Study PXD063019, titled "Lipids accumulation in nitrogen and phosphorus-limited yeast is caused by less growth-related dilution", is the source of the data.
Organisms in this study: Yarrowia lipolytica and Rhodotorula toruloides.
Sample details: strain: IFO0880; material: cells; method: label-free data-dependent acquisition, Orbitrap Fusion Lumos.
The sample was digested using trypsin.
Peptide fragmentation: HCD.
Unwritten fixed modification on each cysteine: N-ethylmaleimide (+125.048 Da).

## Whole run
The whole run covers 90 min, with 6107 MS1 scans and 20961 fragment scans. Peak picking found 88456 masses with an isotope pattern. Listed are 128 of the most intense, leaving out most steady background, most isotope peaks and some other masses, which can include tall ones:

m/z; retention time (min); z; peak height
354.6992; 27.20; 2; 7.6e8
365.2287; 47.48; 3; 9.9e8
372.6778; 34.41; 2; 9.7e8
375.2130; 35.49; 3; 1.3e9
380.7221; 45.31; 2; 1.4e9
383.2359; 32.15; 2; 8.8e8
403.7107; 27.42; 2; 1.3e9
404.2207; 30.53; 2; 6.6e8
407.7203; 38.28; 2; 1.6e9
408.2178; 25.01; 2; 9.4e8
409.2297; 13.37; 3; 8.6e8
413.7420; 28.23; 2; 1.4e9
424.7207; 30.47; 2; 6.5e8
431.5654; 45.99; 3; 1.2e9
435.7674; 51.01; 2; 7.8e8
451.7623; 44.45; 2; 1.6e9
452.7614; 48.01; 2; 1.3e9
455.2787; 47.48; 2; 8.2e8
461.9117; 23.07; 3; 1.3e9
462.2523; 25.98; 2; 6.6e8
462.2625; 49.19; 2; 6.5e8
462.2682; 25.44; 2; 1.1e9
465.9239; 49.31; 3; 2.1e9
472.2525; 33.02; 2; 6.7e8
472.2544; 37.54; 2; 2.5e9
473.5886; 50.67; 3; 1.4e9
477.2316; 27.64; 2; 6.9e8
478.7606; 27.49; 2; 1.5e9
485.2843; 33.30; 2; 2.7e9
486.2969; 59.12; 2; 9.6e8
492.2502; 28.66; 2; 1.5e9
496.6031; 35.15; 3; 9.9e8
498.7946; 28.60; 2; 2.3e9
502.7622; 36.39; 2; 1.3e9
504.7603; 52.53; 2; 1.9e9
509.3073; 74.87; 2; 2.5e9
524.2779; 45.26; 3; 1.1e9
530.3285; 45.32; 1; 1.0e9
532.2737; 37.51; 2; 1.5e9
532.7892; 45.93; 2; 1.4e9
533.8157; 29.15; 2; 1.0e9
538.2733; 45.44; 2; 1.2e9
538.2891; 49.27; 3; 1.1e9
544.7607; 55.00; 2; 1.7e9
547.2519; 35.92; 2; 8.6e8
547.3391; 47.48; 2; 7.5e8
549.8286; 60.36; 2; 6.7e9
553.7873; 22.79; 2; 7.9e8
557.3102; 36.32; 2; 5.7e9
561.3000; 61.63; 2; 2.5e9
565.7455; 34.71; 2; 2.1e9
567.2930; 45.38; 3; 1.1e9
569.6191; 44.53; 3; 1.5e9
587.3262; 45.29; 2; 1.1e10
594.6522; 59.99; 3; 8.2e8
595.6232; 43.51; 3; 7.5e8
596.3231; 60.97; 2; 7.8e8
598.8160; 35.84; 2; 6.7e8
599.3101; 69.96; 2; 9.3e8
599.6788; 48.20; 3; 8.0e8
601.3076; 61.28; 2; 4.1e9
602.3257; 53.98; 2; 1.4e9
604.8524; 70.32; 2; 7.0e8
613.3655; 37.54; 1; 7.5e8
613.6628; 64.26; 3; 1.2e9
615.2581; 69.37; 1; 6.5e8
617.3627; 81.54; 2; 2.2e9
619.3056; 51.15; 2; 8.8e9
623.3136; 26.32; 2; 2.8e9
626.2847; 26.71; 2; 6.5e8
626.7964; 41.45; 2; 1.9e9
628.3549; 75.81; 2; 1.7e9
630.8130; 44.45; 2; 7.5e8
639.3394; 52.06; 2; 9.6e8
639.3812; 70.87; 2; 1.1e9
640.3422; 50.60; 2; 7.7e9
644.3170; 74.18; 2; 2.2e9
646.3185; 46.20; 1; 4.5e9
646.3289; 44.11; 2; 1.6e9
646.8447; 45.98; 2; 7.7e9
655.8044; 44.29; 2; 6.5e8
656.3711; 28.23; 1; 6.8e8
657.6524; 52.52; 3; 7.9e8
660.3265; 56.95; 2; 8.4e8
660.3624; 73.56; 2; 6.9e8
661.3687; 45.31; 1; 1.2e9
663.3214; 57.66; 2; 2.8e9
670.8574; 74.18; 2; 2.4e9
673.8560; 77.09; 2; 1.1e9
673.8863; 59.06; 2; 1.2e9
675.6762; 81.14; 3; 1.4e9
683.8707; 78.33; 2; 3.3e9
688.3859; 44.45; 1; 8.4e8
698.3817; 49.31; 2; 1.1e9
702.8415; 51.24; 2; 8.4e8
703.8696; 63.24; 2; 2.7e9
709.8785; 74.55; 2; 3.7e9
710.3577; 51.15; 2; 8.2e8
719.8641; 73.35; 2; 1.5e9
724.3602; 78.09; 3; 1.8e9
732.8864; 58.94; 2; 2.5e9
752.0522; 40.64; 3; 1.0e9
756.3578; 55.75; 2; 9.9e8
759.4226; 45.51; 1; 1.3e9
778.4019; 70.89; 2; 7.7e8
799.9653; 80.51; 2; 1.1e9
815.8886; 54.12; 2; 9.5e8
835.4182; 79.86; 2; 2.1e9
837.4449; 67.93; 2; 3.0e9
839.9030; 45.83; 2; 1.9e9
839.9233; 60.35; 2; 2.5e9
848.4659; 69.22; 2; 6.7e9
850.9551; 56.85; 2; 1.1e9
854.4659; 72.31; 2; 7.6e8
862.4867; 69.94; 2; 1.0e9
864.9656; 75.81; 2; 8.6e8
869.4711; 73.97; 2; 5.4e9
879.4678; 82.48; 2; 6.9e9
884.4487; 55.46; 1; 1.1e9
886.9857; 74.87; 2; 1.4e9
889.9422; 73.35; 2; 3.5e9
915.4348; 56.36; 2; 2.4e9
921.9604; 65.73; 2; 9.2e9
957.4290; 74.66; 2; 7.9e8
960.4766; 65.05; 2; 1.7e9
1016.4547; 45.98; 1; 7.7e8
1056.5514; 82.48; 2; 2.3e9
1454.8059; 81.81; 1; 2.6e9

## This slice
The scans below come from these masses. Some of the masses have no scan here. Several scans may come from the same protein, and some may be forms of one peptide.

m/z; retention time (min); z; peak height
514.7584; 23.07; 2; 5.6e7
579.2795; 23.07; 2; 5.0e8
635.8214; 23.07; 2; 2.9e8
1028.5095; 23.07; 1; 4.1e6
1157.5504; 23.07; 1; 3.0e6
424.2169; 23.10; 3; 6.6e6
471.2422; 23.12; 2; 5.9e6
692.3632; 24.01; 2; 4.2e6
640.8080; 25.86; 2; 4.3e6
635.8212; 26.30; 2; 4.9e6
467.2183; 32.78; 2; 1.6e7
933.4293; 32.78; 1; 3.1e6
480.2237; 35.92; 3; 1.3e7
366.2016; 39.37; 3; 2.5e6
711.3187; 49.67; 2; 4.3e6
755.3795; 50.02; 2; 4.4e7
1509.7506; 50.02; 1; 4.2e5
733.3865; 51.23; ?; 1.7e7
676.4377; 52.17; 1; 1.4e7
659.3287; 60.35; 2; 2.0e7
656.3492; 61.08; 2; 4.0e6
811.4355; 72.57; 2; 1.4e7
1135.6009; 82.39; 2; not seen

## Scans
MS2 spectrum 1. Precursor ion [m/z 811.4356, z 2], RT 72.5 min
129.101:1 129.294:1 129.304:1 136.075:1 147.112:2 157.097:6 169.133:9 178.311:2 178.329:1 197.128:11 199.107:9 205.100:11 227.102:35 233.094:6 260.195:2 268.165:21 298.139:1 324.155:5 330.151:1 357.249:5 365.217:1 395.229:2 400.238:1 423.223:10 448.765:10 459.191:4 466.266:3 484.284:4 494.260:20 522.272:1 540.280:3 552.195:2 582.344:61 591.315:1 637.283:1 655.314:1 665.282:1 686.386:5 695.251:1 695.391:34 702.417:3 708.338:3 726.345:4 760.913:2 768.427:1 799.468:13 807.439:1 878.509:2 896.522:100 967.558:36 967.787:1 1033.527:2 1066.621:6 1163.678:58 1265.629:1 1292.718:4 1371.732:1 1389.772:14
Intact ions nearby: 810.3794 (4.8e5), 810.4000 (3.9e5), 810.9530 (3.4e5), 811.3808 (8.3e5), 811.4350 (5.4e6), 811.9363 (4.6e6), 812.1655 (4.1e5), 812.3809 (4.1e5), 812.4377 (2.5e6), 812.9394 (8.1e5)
Candidate: TMPEPVAPPPTFPLK (confidence 99%)
Fragment annotation: 896.522 y8; 582.344 y11^2; 1163.678 y11; 967.558 y9; 227.102 internal-PE; 695.391 y13^2; 268.165 internal-PVA; 494.260 internal-PEPVA; 1389.772 y13; 799.468 y7; 205.100 a2; 197.128 internal-PV; 423.223 internal-PEPV; 448.765 y8^2; 199.107 internal-PT; 169.133 internal-PV-CO; 233.094 b2; 1066.621 y10; 357.249 y3; 686.386 y13-H2O^2; 324.155 internal-PEP; 484.284 y9^2; 1292.718 y12; 459.191 b4; 726.345 b7; 708.338 b7-H2O; 702.417 y6; 540.280 internal-PPPTF; 878.509 y8-H2O; 147.112 y1; 760.913 y14^2; 260.195 y2; 1265.629 b12; 591.315 internal-PEPVAP; 330.151 b3; 655.314 b6; 365.217 internal-PVAP; 400.238 y7^2; 129.101 y1-H2O

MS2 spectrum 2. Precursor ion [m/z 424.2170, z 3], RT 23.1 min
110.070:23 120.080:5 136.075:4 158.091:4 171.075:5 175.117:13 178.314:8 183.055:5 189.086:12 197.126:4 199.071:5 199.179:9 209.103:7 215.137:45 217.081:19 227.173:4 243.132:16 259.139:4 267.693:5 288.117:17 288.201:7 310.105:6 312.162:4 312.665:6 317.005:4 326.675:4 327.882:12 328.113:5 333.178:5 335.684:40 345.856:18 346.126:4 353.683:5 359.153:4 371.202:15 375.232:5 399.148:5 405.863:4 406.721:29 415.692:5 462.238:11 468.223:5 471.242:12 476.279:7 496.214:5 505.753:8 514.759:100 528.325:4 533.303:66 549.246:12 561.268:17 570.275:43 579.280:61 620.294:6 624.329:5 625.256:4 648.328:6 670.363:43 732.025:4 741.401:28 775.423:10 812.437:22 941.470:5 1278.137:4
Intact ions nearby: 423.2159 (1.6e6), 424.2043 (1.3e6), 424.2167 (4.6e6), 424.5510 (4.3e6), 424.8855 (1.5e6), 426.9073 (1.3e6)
Candidate: IESEAAHGTVTR (confidence 99%)
Fragment annotation: 514.759 y10^2; 533.303 y5; 579.280 y11^2; 215.137 a2; 670.363 y6; 570.275 y11-H2O^2; 335.684 y6^2; 406.721 y8^2; 741.401 y7; 110.070 H immonium; 812.437 y8; 217.081 internal-ES; 288.117 internal-SEA; 243.132 b2; 371.202 y7^2; 175.117 y1; 189.086 internal-ES-CO; 471.242 y9^2; 462.238 y9-H2O^2; 505.753 y10-H2O^2; 209.103 internal-AH; 476.279 y4; 328.113 internal-ESE-H2O; 941.470 y9; 199.071 internal-ES-H2O; 375.232 y3; 326.675 y6-H2O^2; 346.126 internal-ESE; 359.153 internal-SEAA; 158.091 y1-NH3; 259.139 y2-NH3

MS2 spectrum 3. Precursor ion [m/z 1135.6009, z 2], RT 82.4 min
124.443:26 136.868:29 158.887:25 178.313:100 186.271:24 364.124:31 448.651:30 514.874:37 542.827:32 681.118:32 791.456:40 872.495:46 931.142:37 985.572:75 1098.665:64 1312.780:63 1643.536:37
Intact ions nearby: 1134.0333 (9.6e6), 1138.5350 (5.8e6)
Candidate: AEGVTDEQQTLILQLQQVTR (confidence 60%)
Fragment annotation: 985.572 y8; 1098.665 y9; 1312.780 y11; 872.495 y7

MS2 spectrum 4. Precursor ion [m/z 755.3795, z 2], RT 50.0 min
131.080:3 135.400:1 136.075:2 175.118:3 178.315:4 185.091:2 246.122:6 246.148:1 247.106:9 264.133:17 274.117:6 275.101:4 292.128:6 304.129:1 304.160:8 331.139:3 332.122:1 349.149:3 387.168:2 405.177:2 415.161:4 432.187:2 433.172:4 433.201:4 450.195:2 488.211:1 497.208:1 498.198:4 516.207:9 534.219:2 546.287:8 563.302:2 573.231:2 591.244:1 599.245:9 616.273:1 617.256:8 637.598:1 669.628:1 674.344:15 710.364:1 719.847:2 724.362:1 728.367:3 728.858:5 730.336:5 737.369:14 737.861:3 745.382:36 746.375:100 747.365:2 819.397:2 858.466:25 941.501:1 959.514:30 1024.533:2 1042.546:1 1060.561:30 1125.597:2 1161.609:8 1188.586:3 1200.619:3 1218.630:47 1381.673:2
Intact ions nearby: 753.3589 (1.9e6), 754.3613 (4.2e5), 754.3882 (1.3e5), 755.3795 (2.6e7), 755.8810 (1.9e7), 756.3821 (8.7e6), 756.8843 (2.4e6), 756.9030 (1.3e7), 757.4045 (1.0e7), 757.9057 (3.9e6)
Candidate: QYGTTTLAQIEER (confidence 99%)
Fragment annotation: 746.375 precursor-H2O^2; 1218.630 y11; 745.382 y6; 1060.561 y9; 959.514 y8; 858.466 y7; 264.133 a2; 674.344 y5; 1161.609 y10; 546.287 y4; 304.160 y2; 292.128 b2; 274.117 b2-H2O; 433.172 b4-NH3; 433.201 y3; 275.101 b2-NH3; 349.149 b3; 175.118 y1; 1200.619 y11-H2O; 331.139 b3-H2O; 1188.586 b11-H2O; 450.195 b4; 432.187 b4-H2O; 136.075 Y immonium; 534.219 b5-NH3; 747.365 b7-H2O; 1042.546 y9-H2O; 941.501 y8-H2O; 332.122 b3-NH3

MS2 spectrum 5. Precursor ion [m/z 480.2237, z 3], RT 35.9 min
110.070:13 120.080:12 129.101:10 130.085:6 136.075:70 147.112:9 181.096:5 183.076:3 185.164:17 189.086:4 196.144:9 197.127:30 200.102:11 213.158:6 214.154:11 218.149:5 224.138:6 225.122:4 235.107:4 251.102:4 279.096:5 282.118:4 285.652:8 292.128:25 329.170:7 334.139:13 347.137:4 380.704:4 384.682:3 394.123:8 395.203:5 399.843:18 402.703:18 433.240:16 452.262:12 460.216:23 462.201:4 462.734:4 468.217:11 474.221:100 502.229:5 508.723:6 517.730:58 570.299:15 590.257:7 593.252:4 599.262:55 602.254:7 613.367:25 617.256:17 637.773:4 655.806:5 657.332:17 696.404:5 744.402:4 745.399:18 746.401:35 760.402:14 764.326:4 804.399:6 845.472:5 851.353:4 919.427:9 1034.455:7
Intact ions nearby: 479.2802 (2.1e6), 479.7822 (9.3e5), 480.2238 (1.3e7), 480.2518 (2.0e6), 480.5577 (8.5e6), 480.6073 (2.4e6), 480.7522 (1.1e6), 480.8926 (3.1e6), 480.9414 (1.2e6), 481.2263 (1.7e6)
Candidate: QLYDDFSHSQAK (confidence 99%)
Fragment annotation: 474.221 precursor-H2O^3; 136.075 Y immonium; 517.730 y9^2; 599.262 y10^2; 460.216 y8^2; 399.843 y10^3; 402.703 y7^2; 657.332 y6; 617.256 b5-H2O; 433.240 y4; 570.299 y5; 110.070 H immonium; 120.080 F immonium; 200.102 internal-QA; 214.154 a2; 129.101 y1-H2O; 147.112 y1; 919.427 y8; 285.652 y5^2; 394.123 internal-YDD; 329.170 y6^2; 590.257 y10-H2O^2; 602.254 b10-H2O^2; 1034.455 y9; 130.085 y1-NH3; 804.399 y7; 224.138 b2-H2O; 508.723 y9-H2O^2; 279.096 internal-YD; 655.806 y11^2; 218.149 y2; 502.229 b4-H2O; 637.773 b11-H2O^2; 764.326 b6-H2O; 851.353 b7-H2O; 225.122 b2-NH3; 235.107 internal-FS; 251.102 internal-YD-CO

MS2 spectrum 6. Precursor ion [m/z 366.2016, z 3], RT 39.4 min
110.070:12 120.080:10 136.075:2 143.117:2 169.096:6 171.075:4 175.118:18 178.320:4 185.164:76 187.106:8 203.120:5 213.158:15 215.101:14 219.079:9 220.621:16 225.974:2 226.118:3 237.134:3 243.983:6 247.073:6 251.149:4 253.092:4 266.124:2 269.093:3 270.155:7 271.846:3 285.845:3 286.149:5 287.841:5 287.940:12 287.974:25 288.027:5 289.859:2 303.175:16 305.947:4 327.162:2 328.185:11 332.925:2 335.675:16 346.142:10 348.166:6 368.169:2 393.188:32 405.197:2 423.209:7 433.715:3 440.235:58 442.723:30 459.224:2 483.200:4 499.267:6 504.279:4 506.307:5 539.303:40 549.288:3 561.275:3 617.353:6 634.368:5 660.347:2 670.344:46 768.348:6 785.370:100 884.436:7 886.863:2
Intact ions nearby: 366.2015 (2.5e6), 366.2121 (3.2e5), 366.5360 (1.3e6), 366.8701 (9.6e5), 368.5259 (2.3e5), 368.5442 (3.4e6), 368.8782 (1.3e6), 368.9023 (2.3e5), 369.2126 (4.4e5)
Candidate: VLVDMVHQR (confidence 99%)
Fragment annotation: 785.370 y6; 185.164 a2; 440.235 y3; 670.344 y5; 539.303 y4; 393.188 y6^2; 442.723 y7^2; 175.118 y1; 303.175 y2; 335.675 y5^2; 220.621 y3^2; 213.158 b2; 215.101 internal-VD; 110.070 H immonium; 328.185 internal-LVD; 346.142 internal-VDM; 219.079 internal-DM-CO; 187.106 internal-VD-CO; 270.155 y4^2; 884.436 y7; 423.209 y3-NH3; 499.267 y8^2; 247.073 internal-DM; 768.348 y6-NH3; 286.149 y2-NH3; 483.200 internal-DMVH; 237.134 internal-VH; 433.715 y7-H2O^2; 266.124 internal-HQ; 327.162 y5-NH3^2; 459.224 internal-LVDM

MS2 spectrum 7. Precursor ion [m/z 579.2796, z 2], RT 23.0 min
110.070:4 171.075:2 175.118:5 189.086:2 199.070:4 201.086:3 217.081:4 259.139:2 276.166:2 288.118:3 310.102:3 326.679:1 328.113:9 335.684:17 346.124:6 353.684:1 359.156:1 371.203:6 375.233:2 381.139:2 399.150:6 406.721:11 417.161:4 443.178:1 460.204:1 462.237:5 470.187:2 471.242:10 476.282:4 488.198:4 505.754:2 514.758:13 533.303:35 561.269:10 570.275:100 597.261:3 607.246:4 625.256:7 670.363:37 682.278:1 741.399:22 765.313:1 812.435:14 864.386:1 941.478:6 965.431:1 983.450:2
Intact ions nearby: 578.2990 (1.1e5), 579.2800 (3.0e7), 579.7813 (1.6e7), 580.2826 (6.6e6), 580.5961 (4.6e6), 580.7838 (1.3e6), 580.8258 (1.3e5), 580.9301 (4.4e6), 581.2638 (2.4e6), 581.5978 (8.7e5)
Compared with scan 2, this peptide measures about 113.08 Da lighter. The two peak together, so the shorter may have broken off the longer in the ion source. Recurring here: scan 2's y6^2, y7, y7^2, y8, y8^2, y9, y9^2 and y10^2.
Candidate: ESEAAHGTVTR (confidence 99%)
Fragment annotation: 570.275 precursor-H2O^2; 670.363 y6; 533.303 y5; 741.399 y7; 335.684 y6^2; 812.435 y8; 514.758 y10^2; 406.721 y8^2; 471.242 y9^2; 328.113 b3-H2O; 625.256 b6; 371.203 y7^2; 399.150 b4-H2O; 941.478 y9; 346.124 b3; 462.237 y9-H2O^2; 175.118 y1; 199.070 b2-H2O; 110.070 H immonium; 476.282 y4; 217.081 b2; 417.161 b4; 488.198 b5; 607.246 b6-H2O; 597.261 a6; 201.086 internal-EA; 288.118 internal-SEA; 470.187 b5-H2O; 375.233 y3; 276.166 y2; 189.086 a2; 505.754 y10-H2O^2; 259.139 y2-NH3; 765.313 b8-H2O; 965.431 b10-H2O; 359.156 internal-SEAA; 682.278 b7; 864.386 b9-H2O; 460.204 a5; 326.679 y6-H2O^2

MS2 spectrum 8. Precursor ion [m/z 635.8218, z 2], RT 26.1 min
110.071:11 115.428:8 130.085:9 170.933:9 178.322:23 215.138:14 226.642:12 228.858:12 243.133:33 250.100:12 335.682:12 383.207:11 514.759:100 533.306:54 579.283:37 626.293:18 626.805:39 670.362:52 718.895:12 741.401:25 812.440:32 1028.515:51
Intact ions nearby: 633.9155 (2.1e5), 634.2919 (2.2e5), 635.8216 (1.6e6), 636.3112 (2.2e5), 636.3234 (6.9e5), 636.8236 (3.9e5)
Same neutral mass as scan 2, in a different charge state, but 3 min later. The peaks in common include that scan's b2, y5, y6, y6^2, y7, y8, y10^2 and y11^2.
Candidate: IESEAAHGTVTR (confidence 99%)
Fragment annotation: 514.759 y10^2; 533.306 y5; 670.362 y6; 1028.515 y10; 579.283 y11^2; 243.133 b2; 812.440 y8; 741.401 y7; 215.138 a2; 335.682 y6^2; 110.071 H immonium

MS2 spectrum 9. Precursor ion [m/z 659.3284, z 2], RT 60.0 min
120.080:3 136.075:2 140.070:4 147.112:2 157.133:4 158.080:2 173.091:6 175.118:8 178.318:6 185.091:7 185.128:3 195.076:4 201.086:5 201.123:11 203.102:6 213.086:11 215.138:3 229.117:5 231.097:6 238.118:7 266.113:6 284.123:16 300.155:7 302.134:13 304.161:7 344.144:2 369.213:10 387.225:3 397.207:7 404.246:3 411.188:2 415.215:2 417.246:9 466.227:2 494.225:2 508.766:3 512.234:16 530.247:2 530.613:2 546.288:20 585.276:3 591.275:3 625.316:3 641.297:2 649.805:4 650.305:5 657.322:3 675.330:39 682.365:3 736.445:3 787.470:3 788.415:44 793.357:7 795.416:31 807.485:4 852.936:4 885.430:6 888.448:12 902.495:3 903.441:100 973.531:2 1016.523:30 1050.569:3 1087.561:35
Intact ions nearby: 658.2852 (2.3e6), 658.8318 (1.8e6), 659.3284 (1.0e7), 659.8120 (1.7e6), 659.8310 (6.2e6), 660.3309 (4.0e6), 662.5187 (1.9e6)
Candidate: ETALDLEEIER (confidence 99%)
Fragment annotation: 903.441 y7; 788.415 y6; 675.330 y5; 1087.561 y9; 1016.523 y8; 546.288 y4; 284.123 b3-H2O; 512.234 b5-H2O; 302.134 b3; 213.086 b2-H2O; 201.123 internal-LD-CO; 417.246 y3; 175.118 y1; 304.161 y2; 300.155 internal-ALD; 397.207 b4-H2O; 203.102 a2; 173.091 internal-TA; 885.430 y7-H2O; 231.097 b2; 229.117 internal-LD; 157.133 internal-AL-CO; 657.322 y5-H2O; 185.128 internal-AL; 508.766 y8^2; 625.316 b6-H2O; 387.225 a4; 415.215 b4; 530.247 b5

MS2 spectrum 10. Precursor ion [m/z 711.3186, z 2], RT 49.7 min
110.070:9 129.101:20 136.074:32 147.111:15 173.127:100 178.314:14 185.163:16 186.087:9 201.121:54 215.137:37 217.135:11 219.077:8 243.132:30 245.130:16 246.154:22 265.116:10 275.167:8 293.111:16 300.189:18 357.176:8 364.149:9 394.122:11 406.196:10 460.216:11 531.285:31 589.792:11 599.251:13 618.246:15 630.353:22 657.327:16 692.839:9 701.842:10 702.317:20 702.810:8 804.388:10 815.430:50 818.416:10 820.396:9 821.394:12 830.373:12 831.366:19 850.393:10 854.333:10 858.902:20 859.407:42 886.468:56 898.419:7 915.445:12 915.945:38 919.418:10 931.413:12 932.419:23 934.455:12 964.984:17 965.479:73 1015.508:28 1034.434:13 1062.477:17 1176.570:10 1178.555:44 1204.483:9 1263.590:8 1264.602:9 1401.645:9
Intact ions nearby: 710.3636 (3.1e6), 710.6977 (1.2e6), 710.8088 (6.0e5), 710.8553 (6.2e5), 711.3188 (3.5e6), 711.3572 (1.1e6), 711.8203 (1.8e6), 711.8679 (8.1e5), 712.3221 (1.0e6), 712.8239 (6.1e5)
Relative to scan 5, the neutral mass is about 17.03 Da lighter. Recurring here: that scan's y1, y6, y7, y8, y8^2, y9 and y10^2.
Candidate: [-17.0265]-QLYDDFSHSQAK (confidence 99%)
Fragment annotation: 201.121 y2-NH3; 136.074 Y immonium; 129.101 y1-H2O; 702.317 precursor-H2O^2; 657.327 y6; 618.246 b5; 147.111 y1; 1034.434 y9; 599.251 y10^2; 460.216 y8^2; 804.388 y7; 919.418 y8; 110.070 H immonium; 1204.483 b10; 702.810 precursor-NH3^2

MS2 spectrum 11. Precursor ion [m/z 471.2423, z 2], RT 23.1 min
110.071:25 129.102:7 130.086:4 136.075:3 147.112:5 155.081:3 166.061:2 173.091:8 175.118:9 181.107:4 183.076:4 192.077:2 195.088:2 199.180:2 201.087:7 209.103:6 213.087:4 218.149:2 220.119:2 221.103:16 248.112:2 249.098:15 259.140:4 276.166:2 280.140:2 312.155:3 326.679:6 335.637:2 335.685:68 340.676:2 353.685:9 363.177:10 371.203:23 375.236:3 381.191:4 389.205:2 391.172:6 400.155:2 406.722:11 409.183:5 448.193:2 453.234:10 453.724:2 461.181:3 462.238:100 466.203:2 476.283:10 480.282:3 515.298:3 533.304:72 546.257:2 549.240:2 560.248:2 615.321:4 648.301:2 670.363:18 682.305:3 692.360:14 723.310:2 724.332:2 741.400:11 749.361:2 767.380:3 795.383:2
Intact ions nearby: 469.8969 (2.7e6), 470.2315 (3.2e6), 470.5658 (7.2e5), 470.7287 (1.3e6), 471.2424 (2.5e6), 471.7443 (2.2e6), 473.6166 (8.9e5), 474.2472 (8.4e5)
Relative to scan 7, the neutral mass is about 216.07 Da lighter. Recurring here: scan 7's y3, y4, y5, y6, y6^2, y7, y7^2 and y8^2. Moved by the same mass: that scan's b4 to 201.087 (b2 here), b6 to 409.183 (b4 here), b7 to 466.203 (b5 here).
Candidate: EAAHGTVTR (confidence 99%)
Fragment annotation: 462.238 precursor-H2O^2; 533.304 y5; 335.685 y6^2; 110.071 H immonium; 371.203 y7^2; 670.363 y6; 406.722 y8^2; 741.400 y7; 476.283 y4; 175.118 y1; 173.091 a2; 201.087 b2; 326.679 y6-H2O^2; 209.103 internal-AH; 391.172 b4-H2O; 409.183 b4; 259.140 y2-NH3; 183.076 b2-H2O; 181.107 internal-AH-CO; 515.298 y5-H2O; 375.236 y3; 195.088 internal-HG; 276.166 y2; 549.240 b6-H2O; 466.203 b5; 448.193 b5-H2O; 280.140 internal-AAH; 749.361 b8-H2O

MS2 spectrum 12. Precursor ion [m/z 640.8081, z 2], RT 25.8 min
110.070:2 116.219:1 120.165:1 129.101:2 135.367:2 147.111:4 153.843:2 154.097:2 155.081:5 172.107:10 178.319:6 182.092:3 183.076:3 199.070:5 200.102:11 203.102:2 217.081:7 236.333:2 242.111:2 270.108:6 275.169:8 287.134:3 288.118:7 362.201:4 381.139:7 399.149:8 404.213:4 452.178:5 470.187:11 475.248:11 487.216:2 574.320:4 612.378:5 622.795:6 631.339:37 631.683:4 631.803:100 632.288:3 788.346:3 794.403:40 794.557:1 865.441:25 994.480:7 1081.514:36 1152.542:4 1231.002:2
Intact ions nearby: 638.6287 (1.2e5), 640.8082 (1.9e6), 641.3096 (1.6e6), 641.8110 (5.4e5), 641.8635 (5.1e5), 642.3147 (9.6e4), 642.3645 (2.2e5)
Candidate: QASEAYGVAEGAK (confidence 99%)
Fragment annotation: 631.803 precursor-H2O^2; 794.403 y8; 631.339 y7; 1081.514 y11; 865.441 y9; 200.102 b2; 470.187 b5-NH3; 475.248 y5; 172.107 a2; 399.149 b4-NH3; 275.169 y3; 288.118 internal-ASE; 994.480 y10; 217.081 internal-SE; 270.108 b3-NH3; 199.070 internal-SE-H2O; 404.213 y4; 1152.542 y12; 147.111 y1; 574.320 y6; 788.346 b8-H2O; 182.092 b2-H2O; 183.076 b2-NH3; 287.134 b3; 632.288 precursor-NH3^2; 487.216 b5; 129.101 y1-H2O

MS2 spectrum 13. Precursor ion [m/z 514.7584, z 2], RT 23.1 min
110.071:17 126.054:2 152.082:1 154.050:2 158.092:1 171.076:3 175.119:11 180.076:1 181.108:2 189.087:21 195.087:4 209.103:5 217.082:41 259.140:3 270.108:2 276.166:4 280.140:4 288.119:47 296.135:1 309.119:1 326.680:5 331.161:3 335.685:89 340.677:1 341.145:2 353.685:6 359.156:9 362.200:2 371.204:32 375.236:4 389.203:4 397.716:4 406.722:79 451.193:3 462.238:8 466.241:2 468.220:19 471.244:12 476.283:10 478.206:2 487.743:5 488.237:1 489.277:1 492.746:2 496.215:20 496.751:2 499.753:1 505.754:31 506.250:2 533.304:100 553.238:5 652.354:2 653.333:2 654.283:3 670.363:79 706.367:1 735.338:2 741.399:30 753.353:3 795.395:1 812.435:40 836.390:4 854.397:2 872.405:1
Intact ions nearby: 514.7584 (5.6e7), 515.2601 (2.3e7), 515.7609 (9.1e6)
Compared with scan 11, this peptide measures about 87.03 Da heavier. Recurring here: scan 11's y3, y4, y5, y6, y6^2, y7, y7^2 and y8^2. Moved by the same mass: scan 11's b2 to 288.119 (b3 here), b4 to 496.215 (b5 here), b5 to 553.238 (b6 here).
Candidate: SEAAHGTVTR (confidence 99%)
Fragment annotation: 533.304 y5; 335.685 y6^2; 670.363 y6; 406.722 y8^2; 288.119 b3; 217.082 b2; 812.435 y8; 371.204 y7^2; 505.754 precursor-H2O^2; 741.399 y7; 189.087 a2; 496.215 b5; 468.220 a5; 110.071 H immonium; 471.244 y9^2; 175.119 y1; 476.283 y4; 359.156 b4; 462.238 y9-H2O^2; 209.103 internal-AH; 553.238 b6; 326.680 y6-H2O^2; 280.140 internal-AAH; 375.236 y3; 276.166 y2; 836.390 b9-H2O; 195.087 internal-HG; 397.716 y8-H2O^2; 654.283 b7; 259.140 y2-NH3; 753.353 b8; 331.161 a4; 270.108 b3-H2O; 478.206 b5-H2O; 854.397 b9; 735.338 b8-H2O; 652.354 y6-H2O; 362.200 y7-H2O^2; 653.333 y6-NH3; 341.145 b4-H2O; 506.250 precursor-NH3^2; 181.108 internal-AH-CO; 158.092 y1-NH3; 296.135 internal-HGT

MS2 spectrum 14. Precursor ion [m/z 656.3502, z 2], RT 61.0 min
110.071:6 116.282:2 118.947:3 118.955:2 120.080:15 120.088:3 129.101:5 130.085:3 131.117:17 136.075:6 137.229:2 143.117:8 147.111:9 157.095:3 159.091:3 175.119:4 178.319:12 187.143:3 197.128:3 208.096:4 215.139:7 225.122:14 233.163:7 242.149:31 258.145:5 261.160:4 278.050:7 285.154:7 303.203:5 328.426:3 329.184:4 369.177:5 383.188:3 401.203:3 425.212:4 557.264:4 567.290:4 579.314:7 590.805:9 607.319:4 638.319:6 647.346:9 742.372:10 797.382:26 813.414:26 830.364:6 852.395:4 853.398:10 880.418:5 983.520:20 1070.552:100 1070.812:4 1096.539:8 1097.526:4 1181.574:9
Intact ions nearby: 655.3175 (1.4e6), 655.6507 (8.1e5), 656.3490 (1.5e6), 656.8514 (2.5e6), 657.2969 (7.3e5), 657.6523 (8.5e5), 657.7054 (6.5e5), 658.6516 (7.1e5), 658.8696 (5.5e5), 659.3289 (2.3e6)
Candidate: LQSGIAYFEGVK (confidence 99%)
Fragment annotation: 1070.552 y10; 242.149 b2; 813.414 y7; 983.520 y9; 120.080 F immonium; 225.122 b2-NH3; 742.372 y6; 1181.574 y11-NH3; 647.346 precursor-H2O^2; 147.111 y1; 590.805 y11-H2O^2; 579.314 y5; 136.075 Y immonium; 129.101 y1-H2O; 258.145 internal-SGI; 369.177 b4-NH3; 303.203 y3; 329.184 b3; 130.085 y1-NH3

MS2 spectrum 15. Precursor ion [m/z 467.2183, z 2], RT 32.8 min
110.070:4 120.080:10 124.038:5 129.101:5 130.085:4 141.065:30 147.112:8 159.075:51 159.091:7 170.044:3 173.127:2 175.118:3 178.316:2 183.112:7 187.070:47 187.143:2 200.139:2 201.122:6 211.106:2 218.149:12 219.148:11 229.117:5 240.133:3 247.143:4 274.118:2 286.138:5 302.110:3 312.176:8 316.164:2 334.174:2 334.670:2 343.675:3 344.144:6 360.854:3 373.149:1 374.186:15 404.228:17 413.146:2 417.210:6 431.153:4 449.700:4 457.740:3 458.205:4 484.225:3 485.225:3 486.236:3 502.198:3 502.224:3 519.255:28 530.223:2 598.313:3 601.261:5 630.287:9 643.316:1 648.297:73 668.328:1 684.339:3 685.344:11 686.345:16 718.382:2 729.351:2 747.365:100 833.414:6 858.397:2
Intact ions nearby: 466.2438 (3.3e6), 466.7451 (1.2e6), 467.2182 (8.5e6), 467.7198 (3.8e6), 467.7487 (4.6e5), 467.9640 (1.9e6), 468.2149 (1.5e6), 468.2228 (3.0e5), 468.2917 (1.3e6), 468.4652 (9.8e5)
Candidate: GEVEDWAK (confidence 99%)
Fragment annotation: 747.365 y6; 648.297 y5; 159.075 a2; 187.070 b2; 519.255 y4; 404.228 y3; 374.186 y6^2; 218.149 y2; 630.287 y5-H2O; 147.112 y1; 159.091 W immonium; 201.122 y2-NH3; 344.144 internal-VED; 229.117 internal-EV; 286.138 b3; 129.101 y1-H2O; 431.153 internal-EDW; 130.085 y1-NH3; 502.224 y4-NH3; 302.110 internal-DW; 413.146 internal-EDW-H2O; 530.223 internal-VEDW; 858.397 y7-H2O; 274.118 internal-DW-CO; 729.351 y6-H2O; 211.106 internal-EV-H2O; 200.139 y2-H2O; 373.149 internal-DWA

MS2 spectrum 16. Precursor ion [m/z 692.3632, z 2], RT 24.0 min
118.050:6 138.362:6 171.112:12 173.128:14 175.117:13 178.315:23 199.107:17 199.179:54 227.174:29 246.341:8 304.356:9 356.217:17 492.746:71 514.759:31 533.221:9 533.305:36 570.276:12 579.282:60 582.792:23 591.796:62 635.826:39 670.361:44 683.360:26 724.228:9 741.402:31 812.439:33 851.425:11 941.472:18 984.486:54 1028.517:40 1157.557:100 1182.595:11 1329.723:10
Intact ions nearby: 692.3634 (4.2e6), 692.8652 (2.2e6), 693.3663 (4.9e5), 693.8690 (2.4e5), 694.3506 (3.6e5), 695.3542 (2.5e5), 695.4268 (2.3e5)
Against scan 2, the neutral mass is about 113.08 Da heavier. Shared peaks include scan 2's y1, y5, y6, y7, y8, y9, y10^2 and y11^2. Moved by the same mass: that scan's b2 to 356.217 (b3 here).
Candidate: IIESEAAHGTVTR (confidence 99%)
Fragment annotation: 1157.557 y11; 579.282 y11^2; 199.179 a2; 670.361 y6; 1028.517 y10; 635.826 y12^2; 533.305 y5; 812.439 y8; 741.402 y7; 514.759 y10^2; 227.174 b2; 683.360 precursor-H2O^2; 941.472 y9; 356.217 b3; 175.117 y1; 570.276 y11-H2O^2; 851.425 b8

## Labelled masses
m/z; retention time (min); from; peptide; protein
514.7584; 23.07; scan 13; SEAAHGTVTR; isocitrate dehydrogenase (NADP(+)) (A0A0K3CMN9)
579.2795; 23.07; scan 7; ESEAAHGTVTR; isocitrate dehydrogenase (NADP(+)) (A0A0K3CMN9)
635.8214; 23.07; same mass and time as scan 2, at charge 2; IESEAAHGTVTR; isocitrate dehydrogenase (NADP(+)) (A0A0K3CMN9)
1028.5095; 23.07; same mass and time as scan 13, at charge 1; SEAAHGTVTR; isocitrate dehydrogenase (NADP(+)) (A0A0K3CMN9)
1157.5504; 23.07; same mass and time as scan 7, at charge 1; ESEAAHGTVTR; isocitrate dehydrogenase (NADP(+)) (A0A0K3CMN9)
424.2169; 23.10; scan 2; IESEAAHGTVTR; isocitrate dehydrogenase (NADP(+)) (A0A0K3CMN9)
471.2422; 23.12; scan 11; EAAHGTVTR; isocitrate dehydrogenase (NADP(+)) (A0A0K3CMN9)
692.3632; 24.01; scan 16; IIESEAAHGTVTR; isocitrate dehydrogenase (NADP(+)) (A0A0K3CMN9)
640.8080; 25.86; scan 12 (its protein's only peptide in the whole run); QASEAYGVAEGAK; Small ribosomal subunit protein mS38 (A0A2T0A584) (rests on one peptide)
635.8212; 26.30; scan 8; IESEAAHGTVTR; isocitrate dehydrogenase (NADP(+)) (A0A0K3CMN9)
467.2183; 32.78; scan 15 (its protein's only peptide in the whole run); GEVEDWAK; BY PROTMAP: gi|342319898|gb|EGU11843.1| Co-chaperone protein HscB mitochondrial [Rhodotorula glutinis ATCC 204091] (A0A0K3C8F0) (rests on one peptide)
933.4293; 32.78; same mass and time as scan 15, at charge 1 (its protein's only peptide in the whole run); GEVEDWAK; BY PROTMAP: gi|342319898|gb|EGU11843.1| Co-chaperone protein HscB mitochondrial [Rhodotorula glutinis ATCC 204091] (A0A0K3C8F0) (rests on one peptide)
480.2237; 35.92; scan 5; QLYDDFSHSQAK; TATA-binding protein-associated factor mot1 (A0A0K3C4Z0)
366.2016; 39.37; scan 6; VLVDMVHQR; TATA-binding protein-associated factor mot1 (A0A0K3C4Z0)
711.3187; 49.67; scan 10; [-17.0265]-QLYDDFSHSQAK; TATA-binding protein-associated factor mot1 (A0A0K3C4Z0)
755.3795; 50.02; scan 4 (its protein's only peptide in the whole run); QYGTTTLAQIEER; Catabolic 3-dehydroquinase (A0A2S9ZZ50) (rests on one peptide)
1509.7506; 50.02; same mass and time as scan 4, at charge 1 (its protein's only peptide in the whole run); QYGTTTLAQIEER; Catabolic 3-dehydroquinase (A0A2S9ZZ50) (rests on one peptide)
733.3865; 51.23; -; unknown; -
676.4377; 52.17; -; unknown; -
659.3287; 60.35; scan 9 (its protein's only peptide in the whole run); ETALDLEEIER; Glutathione S-transferase, C-terminal-like domain protein (A0A511KAN6) (rests on one peptide)
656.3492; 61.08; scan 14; LQSGIAYFEGVK; TATA-binding protein-associated factor mot1 (A0A0K3C4Z0)
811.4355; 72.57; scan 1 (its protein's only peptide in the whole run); TMPEPVAPPPTFPLK; Uncharacterized protein (A0A2T0A677) (rests on one peptide)
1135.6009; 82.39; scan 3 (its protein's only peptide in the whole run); AEGVTDEQQTLILQLQQVTR (uncertain); FGENESH: predicted gene_2.372 protein (A0A0K3C9N0), if the peptide is right (rests on one peptide)

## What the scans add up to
- Scans 2, 7, 8, 11, 13 and 16: 5 peptides of isocitrate dehydrogenase (NADP(+)) (FGENESH: predicted gene_15.66, A0A0K3CMN9). These scans cover residues 408-420 of its 522 residues.
- Scans 5, 6, 10 and 14: 3 peptides of TATA-binding protein-associated factor mot1 (FGENESH: predicted gene_1.580, A0A0K3C4Z0). These scans cover residues 579-587, 1058-1069 and 1709-1720 of its 2019 residues.